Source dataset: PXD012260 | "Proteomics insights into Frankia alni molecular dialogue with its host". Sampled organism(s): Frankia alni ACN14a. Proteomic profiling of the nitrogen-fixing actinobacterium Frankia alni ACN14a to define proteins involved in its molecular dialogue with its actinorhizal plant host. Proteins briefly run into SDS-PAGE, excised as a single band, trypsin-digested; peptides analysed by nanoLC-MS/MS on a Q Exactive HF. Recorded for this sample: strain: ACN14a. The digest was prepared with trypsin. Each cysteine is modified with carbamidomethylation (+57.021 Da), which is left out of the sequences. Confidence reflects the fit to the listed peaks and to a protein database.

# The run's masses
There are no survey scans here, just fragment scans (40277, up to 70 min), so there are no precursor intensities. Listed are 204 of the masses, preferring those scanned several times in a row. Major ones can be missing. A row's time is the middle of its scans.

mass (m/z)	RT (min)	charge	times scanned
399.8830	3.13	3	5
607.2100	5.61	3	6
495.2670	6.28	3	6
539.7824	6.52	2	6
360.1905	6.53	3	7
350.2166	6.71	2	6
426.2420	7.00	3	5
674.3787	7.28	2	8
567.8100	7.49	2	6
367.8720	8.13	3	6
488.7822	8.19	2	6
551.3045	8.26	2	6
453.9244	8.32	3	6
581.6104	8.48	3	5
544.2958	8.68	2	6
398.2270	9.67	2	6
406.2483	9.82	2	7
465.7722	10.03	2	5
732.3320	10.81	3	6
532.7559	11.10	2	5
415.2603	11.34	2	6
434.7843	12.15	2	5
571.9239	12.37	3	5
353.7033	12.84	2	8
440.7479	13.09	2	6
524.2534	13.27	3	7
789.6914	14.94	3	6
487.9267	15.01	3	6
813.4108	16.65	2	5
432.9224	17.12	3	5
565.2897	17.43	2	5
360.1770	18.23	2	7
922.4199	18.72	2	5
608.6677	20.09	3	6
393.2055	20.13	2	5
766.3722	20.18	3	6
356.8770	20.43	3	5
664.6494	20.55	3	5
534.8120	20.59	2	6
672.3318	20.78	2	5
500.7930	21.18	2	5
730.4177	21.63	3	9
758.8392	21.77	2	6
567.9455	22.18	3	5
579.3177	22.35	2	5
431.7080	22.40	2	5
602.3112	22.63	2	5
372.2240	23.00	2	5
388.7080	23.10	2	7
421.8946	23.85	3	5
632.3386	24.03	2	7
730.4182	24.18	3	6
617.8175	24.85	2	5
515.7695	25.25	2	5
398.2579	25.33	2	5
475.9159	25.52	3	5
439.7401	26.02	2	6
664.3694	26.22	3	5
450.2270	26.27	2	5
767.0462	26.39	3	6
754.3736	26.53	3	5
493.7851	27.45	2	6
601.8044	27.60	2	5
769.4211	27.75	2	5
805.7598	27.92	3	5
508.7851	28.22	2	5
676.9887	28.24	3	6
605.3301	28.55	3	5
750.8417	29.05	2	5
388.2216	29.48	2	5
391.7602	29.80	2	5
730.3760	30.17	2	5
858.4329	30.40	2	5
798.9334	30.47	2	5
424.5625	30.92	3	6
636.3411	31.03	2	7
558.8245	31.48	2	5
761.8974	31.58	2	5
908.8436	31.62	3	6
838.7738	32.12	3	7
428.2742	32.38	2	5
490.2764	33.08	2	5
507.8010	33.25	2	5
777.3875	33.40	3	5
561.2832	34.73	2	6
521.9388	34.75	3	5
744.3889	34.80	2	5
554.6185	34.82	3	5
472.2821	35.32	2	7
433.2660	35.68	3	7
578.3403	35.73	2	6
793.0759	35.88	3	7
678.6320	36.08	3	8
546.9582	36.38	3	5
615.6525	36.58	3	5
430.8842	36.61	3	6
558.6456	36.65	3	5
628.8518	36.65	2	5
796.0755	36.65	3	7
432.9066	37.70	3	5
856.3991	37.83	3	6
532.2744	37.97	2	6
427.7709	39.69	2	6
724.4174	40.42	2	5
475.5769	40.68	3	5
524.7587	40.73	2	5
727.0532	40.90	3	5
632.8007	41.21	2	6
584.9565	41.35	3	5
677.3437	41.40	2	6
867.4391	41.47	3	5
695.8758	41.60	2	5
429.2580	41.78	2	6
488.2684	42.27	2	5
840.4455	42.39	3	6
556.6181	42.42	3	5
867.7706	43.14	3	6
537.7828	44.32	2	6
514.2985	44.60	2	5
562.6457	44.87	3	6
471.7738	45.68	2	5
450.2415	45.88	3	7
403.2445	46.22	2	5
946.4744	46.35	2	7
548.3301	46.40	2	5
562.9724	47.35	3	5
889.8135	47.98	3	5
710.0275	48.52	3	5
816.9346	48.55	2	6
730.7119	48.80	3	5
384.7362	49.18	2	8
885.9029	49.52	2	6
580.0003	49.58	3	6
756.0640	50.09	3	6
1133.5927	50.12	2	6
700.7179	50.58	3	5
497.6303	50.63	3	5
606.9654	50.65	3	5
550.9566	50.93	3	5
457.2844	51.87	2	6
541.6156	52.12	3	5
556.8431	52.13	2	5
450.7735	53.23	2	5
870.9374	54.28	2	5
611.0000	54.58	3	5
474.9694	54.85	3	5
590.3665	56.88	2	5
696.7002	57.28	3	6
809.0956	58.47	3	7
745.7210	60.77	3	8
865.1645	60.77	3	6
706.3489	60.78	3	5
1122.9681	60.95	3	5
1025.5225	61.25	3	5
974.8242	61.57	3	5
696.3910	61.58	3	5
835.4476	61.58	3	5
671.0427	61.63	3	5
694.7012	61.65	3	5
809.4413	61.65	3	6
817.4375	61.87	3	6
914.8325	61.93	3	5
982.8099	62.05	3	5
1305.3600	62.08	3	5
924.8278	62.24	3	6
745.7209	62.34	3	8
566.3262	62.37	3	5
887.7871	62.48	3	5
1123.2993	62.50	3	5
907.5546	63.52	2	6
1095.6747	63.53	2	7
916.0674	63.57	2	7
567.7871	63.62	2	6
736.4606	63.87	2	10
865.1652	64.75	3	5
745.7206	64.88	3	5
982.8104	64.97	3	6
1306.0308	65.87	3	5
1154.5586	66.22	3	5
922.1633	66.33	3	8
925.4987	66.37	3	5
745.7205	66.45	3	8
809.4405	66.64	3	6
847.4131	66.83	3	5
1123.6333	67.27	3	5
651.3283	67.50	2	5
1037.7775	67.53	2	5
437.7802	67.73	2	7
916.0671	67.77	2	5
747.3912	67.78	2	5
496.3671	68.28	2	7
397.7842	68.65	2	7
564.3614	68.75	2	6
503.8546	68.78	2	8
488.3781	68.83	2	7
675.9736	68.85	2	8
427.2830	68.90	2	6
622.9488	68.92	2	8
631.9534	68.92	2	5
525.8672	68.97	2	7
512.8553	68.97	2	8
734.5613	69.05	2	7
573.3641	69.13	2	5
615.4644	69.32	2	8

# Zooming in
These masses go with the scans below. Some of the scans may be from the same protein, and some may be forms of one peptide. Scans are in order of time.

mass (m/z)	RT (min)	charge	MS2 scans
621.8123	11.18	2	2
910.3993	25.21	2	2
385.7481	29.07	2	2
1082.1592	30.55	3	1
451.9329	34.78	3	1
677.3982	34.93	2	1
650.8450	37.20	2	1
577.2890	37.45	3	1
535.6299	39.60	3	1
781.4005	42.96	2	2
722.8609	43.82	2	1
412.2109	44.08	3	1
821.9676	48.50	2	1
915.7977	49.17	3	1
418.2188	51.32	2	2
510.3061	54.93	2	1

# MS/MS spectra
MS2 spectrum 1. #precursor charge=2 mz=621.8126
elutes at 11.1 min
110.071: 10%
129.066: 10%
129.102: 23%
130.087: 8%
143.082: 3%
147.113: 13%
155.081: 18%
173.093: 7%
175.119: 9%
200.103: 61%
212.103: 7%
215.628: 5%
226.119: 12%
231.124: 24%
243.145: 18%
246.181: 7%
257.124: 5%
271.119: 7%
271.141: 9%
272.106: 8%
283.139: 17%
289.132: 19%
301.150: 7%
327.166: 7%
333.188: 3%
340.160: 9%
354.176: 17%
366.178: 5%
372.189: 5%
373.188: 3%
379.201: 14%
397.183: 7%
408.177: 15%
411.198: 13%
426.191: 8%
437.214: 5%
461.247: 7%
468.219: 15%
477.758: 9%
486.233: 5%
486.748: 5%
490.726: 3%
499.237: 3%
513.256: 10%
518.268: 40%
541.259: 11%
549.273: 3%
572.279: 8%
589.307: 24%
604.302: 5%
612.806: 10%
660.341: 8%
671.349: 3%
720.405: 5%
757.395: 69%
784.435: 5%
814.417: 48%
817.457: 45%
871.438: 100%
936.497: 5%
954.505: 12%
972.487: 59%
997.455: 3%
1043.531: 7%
Ranking:
1. AGAATGGPAAGGAGTR - confident
Fragment assignments:
129.066,b2
143.082,internal-AA
155.081,internal-GP
173.093,internal-AT
175.119,y1
200.103,b3
212.103,internal-GGP
226.119,internal-GPA
243.145,a4
257.124,internal-AAGG
271.141,b4
283.139,internal-GGPA
301.150,internal-GAAT
333.188,y3
354.176,b5-H2O
372.189,b5
379.201,y9 2+
411.198,b6-H2O
461.247,y5
468.219,b7-H2O
486.233,b7
486.748,y12 2+
513.256,y13-H2O 2+
518.268,y6
549.273,y14-NH3 2+
572.279,y7-NH3
589.307,y7
612.806,precursor-H2O 2+
660.341,y8
757.395,y9
814.417,y10
871.438,y11
972.487,y12
1043.531,y13

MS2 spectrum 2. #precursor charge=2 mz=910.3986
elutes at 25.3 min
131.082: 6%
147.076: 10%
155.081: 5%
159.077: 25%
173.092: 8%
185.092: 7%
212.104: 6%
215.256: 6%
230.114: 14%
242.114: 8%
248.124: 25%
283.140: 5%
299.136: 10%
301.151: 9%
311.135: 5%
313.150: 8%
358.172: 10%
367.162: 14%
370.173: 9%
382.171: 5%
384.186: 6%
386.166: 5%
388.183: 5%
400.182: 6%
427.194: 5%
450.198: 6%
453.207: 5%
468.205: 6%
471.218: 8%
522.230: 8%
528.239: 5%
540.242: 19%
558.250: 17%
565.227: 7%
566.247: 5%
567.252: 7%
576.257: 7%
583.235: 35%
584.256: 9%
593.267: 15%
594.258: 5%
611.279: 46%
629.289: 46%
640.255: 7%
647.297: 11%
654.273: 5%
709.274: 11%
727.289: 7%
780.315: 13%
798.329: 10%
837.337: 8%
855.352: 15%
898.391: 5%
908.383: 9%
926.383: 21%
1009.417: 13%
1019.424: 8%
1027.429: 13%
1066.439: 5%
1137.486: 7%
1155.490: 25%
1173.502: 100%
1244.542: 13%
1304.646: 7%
Ranking:
1. GTTGSTAAPGPDTDGSAGATGA - probable
Fragment assignments:
131.082,a2
147.076,y2
155.081,internal-PG
159.077,b2
173.092,internal-TA
230.114,y3-H2O
242.114,b3-H2O
248.124,y3
299.136,b4-H2O
301.151,y4-H2O
358.172,y5-H2O
367.162,internal-PGPD
386.166,b5-H2O
468.205,internal-PGPDT
558.250,b7-H2O
576.257,b7
583.235,internal-PGPDTD
629.289,b8-H2O
647.297,b8
1019.424,y12
1155.490,y14-H2O
1173.502,y14
1244.542,y15

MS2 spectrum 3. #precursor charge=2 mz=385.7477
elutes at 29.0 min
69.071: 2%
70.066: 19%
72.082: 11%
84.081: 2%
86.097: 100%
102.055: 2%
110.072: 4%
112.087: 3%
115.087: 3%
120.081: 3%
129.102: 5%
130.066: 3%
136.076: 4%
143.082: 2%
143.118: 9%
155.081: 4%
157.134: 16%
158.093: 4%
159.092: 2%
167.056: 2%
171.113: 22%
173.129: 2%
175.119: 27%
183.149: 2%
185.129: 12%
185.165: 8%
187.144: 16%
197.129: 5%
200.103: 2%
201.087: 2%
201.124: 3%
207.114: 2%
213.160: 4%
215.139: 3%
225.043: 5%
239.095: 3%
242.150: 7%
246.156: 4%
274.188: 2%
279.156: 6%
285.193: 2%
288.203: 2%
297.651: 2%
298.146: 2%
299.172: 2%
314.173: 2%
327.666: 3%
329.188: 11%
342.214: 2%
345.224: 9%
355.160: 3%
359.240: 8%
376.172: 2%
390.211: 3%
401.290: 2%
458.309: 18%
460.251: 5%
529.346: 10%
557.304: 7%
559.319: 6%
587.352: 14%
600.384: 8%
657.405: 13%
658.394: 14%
Ranking:
1. LGAAVLAR - confident
Fragment assignments:
72.082,imm(V)
86.097,imm(L/I)
112.087,imm(R-NH3)
115.087,internal-AA-CO
143.082,internal-AA
143.118,a2
157.134,internal-LA-CO
158.093,y1-NH3
171.113,b2
175.119,y1
185.129,internal-LA
185.165,internal-VL-CO
200.103,internal-GAA
213.160,internal-VL
242.150,b3
246.156,y2
299.172,internal-GAAV
342.214,y3-NH3
359.240,y3
458.309,y4
529.346,y5
600.384,y6
657.405,y7

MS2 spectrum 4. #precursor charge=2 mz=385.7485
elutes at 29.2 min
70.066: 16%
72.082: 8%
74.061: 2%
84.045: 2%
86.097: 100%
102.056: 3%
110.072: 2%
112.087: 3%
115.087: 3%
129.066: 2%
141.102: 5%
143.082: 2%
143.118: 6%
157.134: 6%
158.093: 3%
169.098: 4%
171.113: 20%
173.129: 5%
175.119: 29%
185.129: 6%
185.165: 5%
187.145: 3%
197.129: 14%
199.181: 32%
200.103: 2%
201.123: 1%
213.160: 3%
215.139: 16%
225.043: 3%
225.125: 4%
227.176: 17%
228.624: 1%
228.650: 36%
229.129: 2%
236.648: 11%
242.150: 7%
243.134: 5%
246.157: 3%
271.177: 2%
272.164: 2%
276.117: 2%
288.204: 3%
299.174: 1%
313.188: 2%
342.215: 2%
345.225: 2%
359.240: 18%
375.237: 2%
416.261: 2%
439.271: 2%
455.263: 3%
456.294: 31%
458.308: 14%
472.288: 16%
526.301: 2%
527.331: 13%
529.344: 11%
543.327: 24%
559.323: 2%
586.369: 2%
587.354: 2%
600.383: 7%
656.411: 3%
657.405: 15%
Same precursor as scan 3 and at about the same time. Shared peaks include that scan's b3, y1, y2, y3, y4, y5, y6 and y7.
Ranking:
1. LGAAVLAR - confident
Fragment assignments:
72.082,imm(V)
86.097,imm(L/I)
112.087,imm(R-NH3)
115.087,internal-AA-CO
129.066,internal-GA
143.082,internal-AA
143.118,a2
157.134,internal-LA-CO
158.093,y1-NH3
171.113,b2
175.119,y1
185.129,internal-LA
185.165,internal-VL-CO
200.103,internal-GAA
213.160,internal-VL
229.129,y2-NH3
242.150,b3
246.157,y2
299.174,internal-GAAV
313.188,b4
342.215,y3-NH3
359.240,y3
458.308,y4
529.344,y5
600.383,y6
657.405,y7

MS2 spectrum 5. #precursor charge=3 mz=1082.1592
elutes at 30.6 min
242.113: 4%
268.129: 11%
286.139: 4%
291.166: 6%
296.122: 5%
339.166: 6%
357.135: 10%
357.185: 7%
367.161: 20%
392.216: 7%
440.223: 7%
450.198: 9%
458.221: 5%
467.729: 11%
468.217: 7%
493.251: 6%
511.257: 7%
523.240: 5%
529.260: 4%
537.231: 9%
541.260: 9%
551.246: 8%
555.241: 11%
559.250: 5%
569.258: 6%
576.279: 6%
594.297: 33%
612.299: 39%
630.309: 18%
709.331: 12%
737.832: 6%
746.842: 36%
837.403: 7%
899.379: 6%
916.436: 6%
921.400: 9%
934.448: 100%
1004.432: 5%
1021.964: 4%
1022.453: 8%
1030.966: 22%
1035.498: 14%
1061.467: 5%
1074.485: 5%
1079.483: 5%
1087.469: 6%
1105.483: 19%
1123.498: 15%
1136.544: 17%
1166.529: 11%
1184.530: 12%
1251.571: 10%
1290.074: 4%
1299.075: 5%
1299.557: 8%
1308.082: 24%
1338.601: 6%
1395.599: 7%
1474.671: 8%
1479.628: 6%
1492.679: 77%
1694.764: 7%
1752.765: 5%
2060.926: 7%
Ranking:
1. TATPSTAPGPDTSPGPDTTPGSDTTPGADTTTGSK - probable
Fragment assignments:
242.113,internal-SPG
268.129,internal-TPS-H2O
286.139,internal-TPS
291.166,y3
339.166,internal-SPGP
367.161,internal-PGPD
392.216,y4
458.221,b5
467.729,y10 2+
541.260,b6-H2O
555.241,internal-PGPDTS
569.258,internal-PGPDTT
612.299,b7-H2O
630.309,b7
709.331,y7
737.832,y16-H2O 2+
746.842,y16 2+
837.403,y9
916.436,y10-H2O
934.448,y10
1021.964,y22-H2O 2+
1022.453,y22-NH3 2+
1030.966,y22 2+
1035.498,y11
1074.485,y23 2+
1136.544,y12
1166.529,b13-H2O
1184.530,b13
1251.571,y13
1299.075,y28-H2O 2+
1299.557,y28-NH3 2+
1308.082,y28 2+
1338.601,b15
1474.671,y16-H2O
1492.679,y16
1694.764,y18
2060.926,y22

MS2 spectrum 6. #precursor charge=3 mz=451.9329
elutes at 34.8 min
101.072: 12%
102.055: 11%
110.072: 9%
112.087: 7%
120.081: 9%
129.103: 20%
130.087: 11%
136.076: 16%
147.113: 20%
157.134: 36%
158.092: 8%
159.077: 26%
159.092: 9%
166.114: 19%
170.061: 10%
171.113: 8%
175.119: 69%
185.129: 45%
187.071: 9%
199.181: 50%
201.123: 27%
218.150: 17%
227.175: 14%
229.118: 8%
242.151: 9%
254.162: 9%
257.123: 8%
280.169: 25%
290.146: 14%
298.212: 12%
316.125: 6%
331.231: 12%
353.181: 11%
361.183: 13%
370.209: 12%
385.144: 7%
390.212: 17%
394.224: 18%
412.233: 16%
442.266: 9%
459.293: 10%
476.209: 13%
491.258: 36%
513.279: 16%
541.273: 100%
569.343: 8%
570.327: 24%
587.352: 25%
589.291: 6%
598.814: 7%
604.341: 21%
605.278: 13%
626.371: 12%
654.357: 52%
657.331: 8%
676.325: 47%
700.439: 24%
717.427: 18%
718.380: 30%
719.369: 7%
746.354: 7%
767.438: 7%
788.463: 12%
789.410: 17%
Ranking:
1. RPSAEILQQIAK - confident
Fragment assignments:
101.072,imm(Q)
102.055,imm(E)
112.087,imm(R-NH3)
129.103,y1-H2O
130.087,y1-NH3
147.113,y1
201.123,y2-NH3
218.150,y2
254.162,b2
331.231,y3
370.209,internal-LQQ
394.224,b4-H2O
412.233,b4
442.266,y4-NH3
459.293,y4
513.279,a5
541.273,b5
570.327,y5-NH3
587.352,y5
604.341,b11 2+
654.357,b6
700.439,y6
767.438,b7
Further peaks fit a co-eluting peptide: LLSIDGER, charge 2, m/z 451.75; its peaks: y1 175.119, b2 227.175, y3 361.183, y4 476.209, y5 589.291, y6 676.325, y7 789.410

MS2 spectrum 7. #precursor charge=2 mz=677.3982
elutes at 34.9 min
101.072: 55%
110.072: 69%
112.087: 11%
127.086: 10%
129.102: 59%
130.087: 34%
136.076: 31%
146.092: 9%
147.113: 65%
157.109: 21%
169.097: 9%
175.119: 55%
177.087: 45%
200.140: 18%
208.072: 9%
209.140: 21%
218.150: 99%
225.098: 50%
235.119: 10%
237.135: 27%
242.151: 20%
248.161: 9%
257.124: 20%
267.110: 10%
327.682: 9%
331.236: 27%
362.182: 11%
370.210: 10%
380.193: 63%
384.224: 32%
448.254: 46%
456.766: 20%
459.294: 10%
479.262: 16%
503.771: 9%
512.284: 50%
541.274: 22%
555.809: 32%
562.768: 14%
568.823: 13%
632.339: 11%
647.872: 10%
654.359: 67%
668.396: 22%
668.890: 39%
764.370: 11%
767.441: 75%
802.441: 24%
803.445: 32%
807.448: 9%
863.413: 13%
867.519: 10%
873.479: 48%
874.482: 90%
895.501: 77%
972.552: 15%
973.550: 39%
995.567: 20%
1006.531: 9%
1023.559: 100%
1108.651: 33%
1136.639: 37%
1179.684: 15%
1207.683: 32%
The same neutral mass as scan 6, at another charge and at about the same time. The peaks in common include scan 6's b5, b6, b7, y1, y2, y3 and y4.
Ranking:
1. RPSAEILQQIAK - confident
Fragment assignments:
101.072,imm(Q)
112.087,imm(R-NH3)
129.102,y1-H2O
130.087,y1-NH3
147.113,y1
200.140,y2-H2O
218.150,y2
237.135,b2-NH3
242.151,internal-LQ
257.124,internal-QQ
327.682,b6 2+
331.236,y3
370.210,internal-LQQ
384.224,b7 2+
448.254,b8 2+
459.294,y4
503.771,b9-NH3 2+
512.284,b9 2+
541.274,b5
568.823,b10 2+
654.359,b6
668.396,precursor-H2O 2+
668.890,precursor-NH3 2+
767.441,b7
895.501,b8
995.567,a9
1006.531,b9-NH3
1023.559,b9
1108.651,a10
1136.639,b10
1179.684,y11-H2O
1207.683,b11
Further peaks fit a co-eluting peptide: LEHVAGISALADR, charge 2, m/z 676.37; its peaks: y1 175.119, b3 380.193, b4 479.262, y6 632.339, y8 802.441, y9 873.479, y10 972.552

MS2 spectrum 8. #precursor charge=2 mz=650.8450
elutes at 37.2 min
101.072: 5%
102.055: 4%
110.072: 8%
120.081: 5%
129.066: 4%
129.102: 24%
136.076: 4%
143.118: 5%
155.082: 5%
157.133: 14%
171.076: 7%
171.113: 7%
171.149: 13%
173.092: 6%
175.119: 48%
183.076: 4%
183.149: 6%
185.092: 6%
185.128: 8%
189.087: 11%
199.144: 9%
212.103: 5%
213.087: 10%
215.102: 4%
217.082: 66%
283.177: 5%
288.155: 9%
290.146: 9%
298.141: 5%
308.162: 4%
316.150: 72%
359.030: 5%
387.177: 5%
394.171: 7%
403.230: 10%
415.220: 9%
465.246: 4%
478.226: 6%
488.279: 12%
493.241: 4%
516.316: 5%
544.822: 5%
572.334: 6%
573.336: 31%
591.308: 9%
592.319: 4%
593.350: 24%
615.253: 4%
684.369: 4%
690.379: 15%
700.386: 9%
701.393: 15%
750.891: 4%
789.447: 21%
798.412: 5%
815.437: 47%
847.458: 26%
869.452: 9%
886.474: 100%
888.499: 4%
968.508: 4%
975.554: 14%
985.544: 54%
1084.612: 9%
Ranking:
1. TDVVANQGLLDR - confident
Fragment assignments:
101.072,imm(Q)
143.118,internal-VA-CO
171.113,internal-VA
171.149,internal-VV-CO
175.119,y1
189.087,a2
199.144,internal-VV
215.102,internal-DV
217.082,b2
288.155,a3
290.146,y2
298.141,b3-H2O
316.150,b3
403.230,y3
415.220,b4
516.316,y4
573.336,y5
684.369,y6-NH3
701.393,y6
798.412,y7-NH3
815.437,y7
869.452,y8-NH3
886.474,y8
968.508,y9-NH3
985.544,y9
1084.612,y10

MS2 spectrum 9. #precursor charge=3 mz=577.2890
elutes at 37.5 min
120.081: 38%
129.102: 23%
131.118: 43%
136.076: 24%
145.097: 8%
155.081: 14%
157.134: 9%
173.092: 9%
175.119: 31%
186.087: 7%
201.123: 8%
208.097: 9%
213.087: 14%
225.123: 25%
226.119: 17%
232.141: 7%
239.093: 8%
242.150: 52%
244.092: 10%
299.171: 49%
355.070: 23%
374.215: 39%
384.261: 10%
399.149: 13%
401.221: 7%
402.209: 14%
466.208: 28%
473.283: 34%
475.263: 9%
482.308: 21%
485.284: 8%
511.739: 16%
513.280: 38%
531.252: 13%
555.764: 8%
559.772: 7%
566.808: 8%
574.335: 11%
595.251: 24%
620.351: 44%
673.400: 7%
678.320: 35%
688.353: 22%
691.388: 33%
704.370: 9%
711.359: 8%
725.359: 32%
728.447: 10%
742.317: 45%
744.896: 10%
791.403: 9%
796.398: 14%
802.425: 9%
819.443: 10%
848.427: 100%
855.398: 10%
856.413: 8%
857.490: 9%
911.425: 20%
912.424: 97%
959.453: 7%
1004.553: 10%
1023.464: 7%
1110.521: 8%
Ranking:
1. ERGGLPDADQAFVGAAR - probable
Fragment assignments:
120.081,imm(F)
175.119,y1
374.215,y4
399.149,internal-PDAD
473.283,y5
485.284,a5
513.280,b5
555.764,b11 2+
620.351,y6
691.388,y7
725.359,b7
796.398,b8
802.425,y8-NH3
819.443,y8
911.425,b9
1110.521,b11
Further peaks fit a co-eluting peptide: LQGLFEGSM[Oxidation]R, charge 2, m/z 577.29; its peaks: b2 242.150, b3 299.171, y4 466.208, y5 595.251, y6 742.317, y8 912.424

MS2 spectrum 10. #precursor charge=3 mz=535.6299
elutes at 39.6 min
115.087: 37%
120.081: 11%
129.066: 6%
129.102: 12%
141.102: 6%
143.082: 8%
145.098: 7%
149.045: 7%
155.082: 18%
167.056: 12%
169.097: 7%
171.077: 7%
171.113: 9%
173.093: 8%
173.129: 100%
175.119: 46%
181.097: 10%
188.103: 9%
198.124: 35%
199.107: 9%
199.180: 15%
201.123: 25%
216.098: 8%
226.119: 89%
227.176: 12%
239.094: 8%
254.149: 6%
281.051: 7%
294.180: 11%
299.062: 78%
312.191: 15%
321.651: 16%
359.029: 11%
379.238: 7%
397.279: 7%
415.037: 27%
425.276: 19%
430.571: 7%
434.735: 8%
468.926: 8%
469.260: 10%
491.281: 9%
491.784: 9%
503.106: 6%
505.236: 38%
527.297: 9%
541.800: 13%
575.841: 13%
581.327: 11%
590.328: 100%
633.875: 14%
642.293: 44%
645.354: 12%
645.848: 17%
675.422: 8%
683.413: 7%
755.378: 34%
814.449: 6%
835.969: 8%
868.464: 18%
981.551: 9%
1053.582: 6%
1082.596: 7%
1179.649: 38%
Ranking:
1. TVPQPTLLLHGSADR - confident
Fragment assignments:
171.113,internal-PT-CO
173.129,a2
175.119,y1
181.097,y3 2+
198.124,internal-PQ-CO
199.107,internal-PT
199.180,internal-LL-CO
201.123,b2
216.098,y4-NH3 2+
226.119,internal-PQ
227.176,internal-LL
294.180,internal-PTL-H2O
312.191,internal-PTL
321.651,y6 2+
425.276,internal-PTLL
434.735,y8 2+
468.926,y13 3+
469.260,y13 3+ M+1
491.281,y9 2+
491.784,y9 2+ M+1
505.236,y5
541.800,y10 2+
581.327,y11-H2O 2+
590.328,y11 2+
642.293,y6
645.354,y12-H2O 2+
645.848,y12-NH3 2+
675.422,internal-PTLLLH
755.378,y7
868.464,y8
981.551,y9
1082.596,y10
1179.649,y11

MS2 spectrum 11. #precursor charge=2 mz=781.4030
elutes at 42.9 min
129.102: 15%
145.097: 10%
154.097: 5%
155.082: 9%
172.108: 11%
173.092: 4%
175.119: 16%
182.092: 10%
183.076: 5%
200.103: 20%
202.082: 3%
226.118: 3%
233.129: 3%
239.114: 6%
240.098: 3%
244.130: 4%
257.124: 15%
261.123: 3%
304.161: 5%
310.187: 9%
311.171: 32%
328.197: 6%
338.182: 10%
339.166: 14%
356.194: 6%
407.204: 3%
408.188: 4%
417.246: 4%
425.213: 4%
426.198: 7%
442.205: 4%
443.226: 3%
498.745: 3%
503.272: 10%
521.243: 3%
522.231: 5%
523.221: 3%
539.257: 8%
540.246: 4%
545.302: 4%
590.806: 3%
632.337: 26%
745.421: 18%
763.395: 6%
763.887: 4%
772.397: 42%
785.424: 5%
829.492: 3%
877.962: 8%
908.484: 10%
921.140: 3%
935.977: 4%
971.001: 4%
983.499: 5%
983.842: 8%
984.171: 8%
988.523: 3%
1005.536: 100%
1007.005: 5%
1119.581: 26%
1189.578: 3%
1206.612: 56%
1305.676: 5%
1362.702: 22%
Ranking:
1. QAGVSNPYLSQIER - confident
Fragment assignments:
172.108,a2
175.119,y1
182.092,b2-H2O
183.076,b2-NH3
200.103,b2
202.082,internal-SN
226.118,internal-GVS-H2O
233.129,internal-PY-CO
239.114,b3-H2O
240.098,b3-NH3
244.130,internal-GVS
257.124,b3
261.123,internal-PY
304.161,y2
328.197,a4
338.182,b4-H2O
339.166,b4-NH3
356.194,b4
417.246,y3
425.213,b5-H2O
426.198,b5-NH3
443.226,b5
503.272,y8 2+
539.257,b6-H2O
540.246,b6-NH3
545.302,y4
632.337,y5
745.421,y6
772.397,precursor-H2O 2+
908.484,y7
1005.536,y8
1119.581,y9
1189.578,y10-NH3
1206.612,y10
1305.676,y11
1362.702,y12

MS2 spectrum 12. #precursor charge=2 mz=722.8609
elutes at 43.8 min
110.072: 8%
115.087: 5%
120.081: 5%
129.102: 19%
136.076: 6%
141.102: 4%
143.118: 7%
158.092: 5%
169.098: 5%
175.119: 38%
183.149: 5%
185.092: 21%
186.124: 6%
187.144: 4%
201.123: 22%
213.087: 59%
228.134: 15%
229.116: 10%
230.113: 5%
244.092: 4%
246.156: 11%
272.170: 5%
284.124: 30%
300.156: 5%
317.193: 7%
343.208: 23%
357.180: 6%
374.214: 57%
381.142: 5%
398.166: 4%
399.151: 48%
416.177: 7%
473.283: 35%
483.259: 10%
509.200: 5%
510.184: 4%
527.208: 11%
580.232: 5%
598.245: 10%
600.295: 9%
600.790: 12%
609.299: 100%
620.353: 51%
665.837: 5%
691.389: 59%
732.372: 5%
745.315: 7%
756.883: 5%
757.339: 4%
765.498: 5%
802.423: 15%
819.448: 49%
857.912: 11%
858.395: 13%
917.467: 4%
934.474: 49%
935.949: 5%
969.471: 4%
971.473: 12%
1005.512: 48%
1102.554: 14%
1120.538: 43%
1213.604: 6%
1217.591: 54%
Compared with scan 9, the neutral mass is about 285.14 Da lighter. Shared peaks include that scan's y1, y4, y5, y6, y7 and y8.
Ranking:
1. GGLPDADQAFVGAAR - confident
Fragment assignments:
120.081,imm(F)
158.092,y1-NH3
175.119,y1
185.092,internal-PD-CO
213.087,internal-PD
228.134,b3
244.092,internal-DQ
246.156,y2
284.124,internal-PDA
317.193,y3
374.214,y4
399.151,internal-PDAD
473.283,y5
527.208,internal-PDADQ
598.245,internal-PDADQA
600.295,y12-H2O 2+
600.790,y12-NH3 2+
609.299,y12 2+
620.353,y6
665.837,y13 2+
691.389,y7
802.423,y8-NH3
819.448,y8
934.474,y9
1005.512,y10
1120.538,y11
1217.591,y12

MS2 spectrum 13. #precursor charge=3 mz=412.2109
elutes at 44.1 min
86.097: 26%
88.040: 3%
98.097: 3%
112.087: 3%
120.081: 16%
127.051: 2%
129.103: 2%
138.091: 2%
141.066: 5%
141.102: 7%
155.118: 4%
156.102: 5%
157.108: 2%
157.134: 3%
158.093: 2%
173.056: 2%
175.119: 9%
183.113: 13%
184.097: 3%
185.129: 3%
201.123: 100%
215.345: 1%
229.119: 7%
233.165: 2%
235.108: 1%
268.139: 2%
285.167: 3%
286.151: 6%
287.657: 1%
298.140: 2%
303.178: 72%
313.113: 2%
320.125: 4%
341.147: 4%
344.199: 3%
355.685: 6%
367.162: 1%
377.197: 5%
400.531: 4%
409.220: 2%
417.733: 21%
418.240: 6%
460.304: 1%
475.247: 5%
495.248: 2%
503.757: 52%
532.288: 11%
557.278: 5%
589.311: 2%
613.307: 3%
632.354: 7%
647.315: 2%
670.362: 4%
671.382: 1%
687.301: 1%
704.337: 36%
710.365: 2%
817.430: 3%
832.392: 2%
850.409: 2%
Ranking:
1. DLGDFIRDQR - confident
Fragment assignments:
86.097,imm(L/I)
88.040,a1
112.087,imm(R-NH3)
120.081,imm(F)
157.108,y1-H2O
158.093,y1-NH3
173.056,internal-GD
175.119,y1
201.123,a2
229.119,b2
285.167,y2-H2O
286.151,y2-NH3
287.657,y4 2+
303.178,y2
320.125,internal-GDF
344.199,y5 2+
417.733,y6 2+
475.247,y7 2+
495.248,y8-NH3 2+
503.757,y8 2+
532.288,internal-DFIR
557.278,y4-NH3
670.362,y5-NH3

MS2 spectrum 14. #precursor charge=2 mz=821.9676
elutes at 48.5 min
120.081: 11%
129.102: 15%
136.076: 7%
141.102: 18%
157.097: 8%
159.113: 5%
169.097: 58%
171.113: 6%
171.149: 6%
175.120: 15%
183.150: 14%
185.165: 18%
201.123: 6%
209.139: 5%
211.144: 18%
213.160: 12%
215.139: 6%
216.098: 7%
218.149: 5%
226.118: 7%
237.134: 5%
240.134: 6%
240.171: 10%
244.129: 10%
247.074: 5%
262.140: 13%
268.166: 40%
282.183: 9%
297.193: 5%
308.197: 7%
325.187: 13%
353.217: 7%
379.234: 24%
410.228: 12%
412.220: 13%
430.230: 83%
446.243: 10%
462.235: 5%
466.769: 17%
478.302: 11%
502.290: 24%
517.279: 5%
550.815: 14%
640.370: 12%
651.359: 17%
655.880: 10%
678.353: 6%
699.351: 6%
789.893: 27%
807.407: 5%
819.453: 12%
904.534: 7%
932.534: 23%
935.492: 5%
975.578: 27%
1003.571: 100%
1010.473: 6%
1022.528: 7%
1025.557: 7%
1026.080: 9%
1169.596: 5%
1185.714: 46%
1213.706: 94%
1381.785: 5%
Ranking:
1. RPASPAAPALAPLPAVGS - probable
Fragment assignments:
129.102,internal-VG-CO
141.102,internal-PA-CO
157.097,internal-VG
169.097,internal-PA
171.113,internal-AV
183.150,internal-PL-CO
211.144,internal-PL
237.134,b2-NH3
240.134,internal-PAA
244.129,y3-H2O
262.140,y3
268.166,internal-PAV
282.183,internal-PAL
308.197,internal-PLP
325.187,internal-PAVG
353.217,internal-APAL
379.234,internal-APLP
410.228,b9 2+
412.220,y5-H2O
430.230,y5
466.769,b10 2+
478.302,internal-PLPAV
502.290,b11 2+
550.815,b12 2+
640.370,y7
651.359,b7
655.880,b14 2+
819.453,b9
904.534,a10
932.534,b10
975.578,a11
1003.571,b11
1185.714,a13
1213.706,b13
1381.785,b15

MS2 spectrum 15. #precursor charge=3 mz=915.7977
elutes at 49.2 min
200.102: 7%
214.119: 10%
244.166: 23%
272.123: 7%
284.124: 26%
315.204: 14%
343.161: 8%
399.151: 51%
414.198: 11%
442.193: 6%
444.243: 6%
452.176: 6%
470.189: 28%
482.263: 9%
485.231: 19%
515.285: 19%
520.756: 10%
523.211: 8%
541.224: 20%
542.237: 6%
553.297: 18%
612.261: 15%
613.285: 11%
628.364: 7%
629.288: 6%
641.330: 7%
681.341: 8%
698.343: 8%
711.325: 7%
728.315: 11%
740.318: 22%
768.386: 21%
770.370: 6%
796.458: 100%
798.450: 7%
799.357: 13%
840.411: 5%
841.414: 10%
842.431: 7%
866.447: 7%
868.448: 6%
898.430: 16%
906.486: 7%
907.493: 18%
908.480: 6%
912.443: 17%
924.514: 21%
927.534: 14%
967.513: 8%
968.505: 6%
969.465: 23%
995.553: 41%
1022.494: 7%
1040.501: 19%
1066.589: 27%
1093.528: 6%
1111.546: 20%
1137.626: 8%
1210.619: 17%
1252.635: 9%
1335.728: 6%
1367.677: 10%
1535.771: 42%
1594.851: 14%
Ranking:
1. AAAEAAQDALGAAVPADDAAAQPAIAEAPK - confident
Fragment assignments:
200.102,internal-AQ
214.119,b3
244.166,y2
272.123,internal-AAE
284.124,internal-PAD
315.204,y3
343.161,b4
399.151,internal-PADD
414.198,b5
444.243,y4
470.189,internal-PADDA
482.263,internal-PAIAE
485.231,b6
515.285,y5
541.224,internal-PADDAA
553.297,internal-PAIAEA
628.364,y6
728.315,b8
768.386,y16 2+
796.458,y8
799.357,b9
907.493,y9-NH3
912.443,b10
924.514,y9
969.465,b11
995.553,y10
1022.494,b12-H2O
1040.501,b12
1066.589,y11
1093.528,b13-H2O
1111.546,b13
1137.626,y12
1210.619,b14
1367.677,y14
1535.771,y16

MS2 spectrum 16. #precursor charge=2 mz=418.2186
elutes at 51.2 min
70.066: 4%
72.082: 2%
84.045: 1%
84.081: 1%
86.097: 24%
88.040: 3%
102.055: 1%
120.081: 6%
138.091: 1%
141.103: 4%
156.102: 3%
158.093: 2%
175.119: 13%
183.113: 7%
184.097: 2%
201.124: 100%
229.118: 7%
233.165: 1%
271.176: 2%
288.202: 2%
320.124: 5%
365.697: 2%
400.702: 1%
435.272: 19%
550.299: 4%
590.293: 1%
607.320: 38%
Ranking:
1. DLGDFIR - confident
Fragment assignments:
86.097,imm(L/I)
88.040,a1
120.081,imm(F)
158.093,y1-NH3
175.119,y1
201.124,a2
229.118,b2
271.176,y2-NH3
288.202,y2
320.124,internal-GDF
435.272,y3
550.299,y4
590.293,y5-NH3
607.320,y5

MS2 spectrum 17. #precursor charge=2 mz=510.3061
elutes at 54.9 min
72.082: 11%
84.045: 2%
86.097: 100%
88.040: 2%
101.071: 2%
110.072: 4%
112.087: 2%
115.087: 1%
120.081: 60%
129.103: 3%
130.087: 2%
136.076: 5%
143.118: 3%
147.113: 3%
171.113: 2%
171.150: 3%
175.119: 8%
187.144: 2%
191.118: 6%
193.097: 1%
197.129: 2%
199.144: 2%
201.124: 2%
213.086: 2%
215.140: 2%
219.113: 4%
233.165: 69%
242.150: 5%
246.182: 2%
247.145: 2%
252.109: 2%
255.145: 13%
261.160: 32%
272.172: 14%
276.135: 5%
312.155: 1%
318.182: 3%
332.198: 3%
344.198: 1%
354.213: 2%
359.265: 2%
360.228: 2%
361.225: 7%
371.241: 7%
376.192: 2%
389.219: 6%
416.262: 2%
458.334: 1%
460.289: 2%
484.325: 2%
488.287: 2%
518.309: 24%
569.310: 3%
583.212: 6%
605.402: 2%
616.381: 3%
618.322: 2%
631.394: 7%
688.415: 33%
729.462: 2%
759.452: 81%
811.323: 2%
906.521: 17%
Ranking:
1. IFAGLFVPR - confident
Fragment assignments:
72.082,imm(V)
86.097,imm(L/I)
112.087,imm(R-NH3)
120.081,imm(F)
143.118,internal-GL-CO
171.113,internal-GL
175.119,y1
191.118,internal-FA-CO
197.129,internal-VP
219.113,internal-FA
233.165,a2
242.150,internal-AGL
247.145,internal-FV
255.145,y2-NH3
261.160,b2
272.172,y2
276.135,internal-FAG
318.182,internal-GLF
332.198,b3
344.198,internal-FVP
354.213,y3-NH3
360.228,internal-LFV
361.225,a4
371.241,y3
389.219,b4
518.309,y4
631.394,y5
688.415,y6
759.452,y7
906.521,y8

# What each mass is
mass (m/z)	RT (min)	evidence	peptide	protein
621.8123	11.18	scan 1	AGAATGGPAAGGAGTR	DNA-binding protein (Partial match) (Q0RS43)
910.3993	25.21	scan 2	GTTGSTAAPGPDTDGSAGATGA	DNA-binding protein (Partial match) (Q0RS43)
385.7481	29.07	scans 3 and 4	LGAAVLAR	Hydrolase (Q0RHH9)
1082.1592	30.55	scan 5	TATPSTAPGPDTSPGPDTTPGSDTTPGADTTTGSK	DNA-binding protein (Partial match) (Q0RS43)
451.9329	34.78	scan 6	RPSAEILQQIAK	DNA-binding protein (Partial match) (Q0RS43)
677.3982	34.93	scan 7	RPSAEILQQIAK	DNA-binding protein (Partial match) (Q0RS43)
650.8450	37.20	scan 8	TDVVANQGLLDR	Hydrolase (Q0RHH9)
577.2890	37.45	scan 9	ERGGLPDADQAFVGAAR	Hydrolase (Q0RHH9)
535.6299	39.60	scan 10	TVPQPTLLLHGSADR	Hydrolase (Q0RHH9)
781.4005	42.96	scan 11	QAGVSNPYLSQIER	DNA-binding protein (Partial match) (Q0RS43)
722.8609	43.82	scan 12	GGLPDADQAFVGAAR	Hydrolase (Q0RHH9)
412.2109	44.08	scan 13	DLGDFIRDQR	DNA-binding protein (Partial match) (Q0RS43)
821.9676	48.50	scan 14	RPASPAAPALAPLPAVGS	Hydrolase (Q0RHH9)
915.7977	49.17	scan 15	AAAEAAQDALGAAVPADDAAAQPAIAEAPK	DNA-binding protein (Partial match) (Q0RS43)
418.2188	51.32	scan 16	DLGDFIR	DNA-binding protein (Partial match) (Q0RS43)
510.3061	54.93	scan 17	IFAGLFVPR	Hydrolase (Q0RHH9)

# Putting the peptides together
- Scans 1, 2, 5, 6, 7, 11, 13, 15 and 16: 8 peptides of DNA-binding protein (Partial match) (FRAAL0956, Q0RS43). These scans cover residues 8-17, 30-43, 47-58, 118-133, 197-226, 266-300 and 307-328 of its 328 residues.
- Scans 3, 4, 8, 9, 10, 12, 14 and 17: 7 peptides of Hydrolase (FRAAL4405, Q0RHH9). These scans cover residues 111-122, 180-196, 235-251, 269-283 and 341-358 of its 358 residues.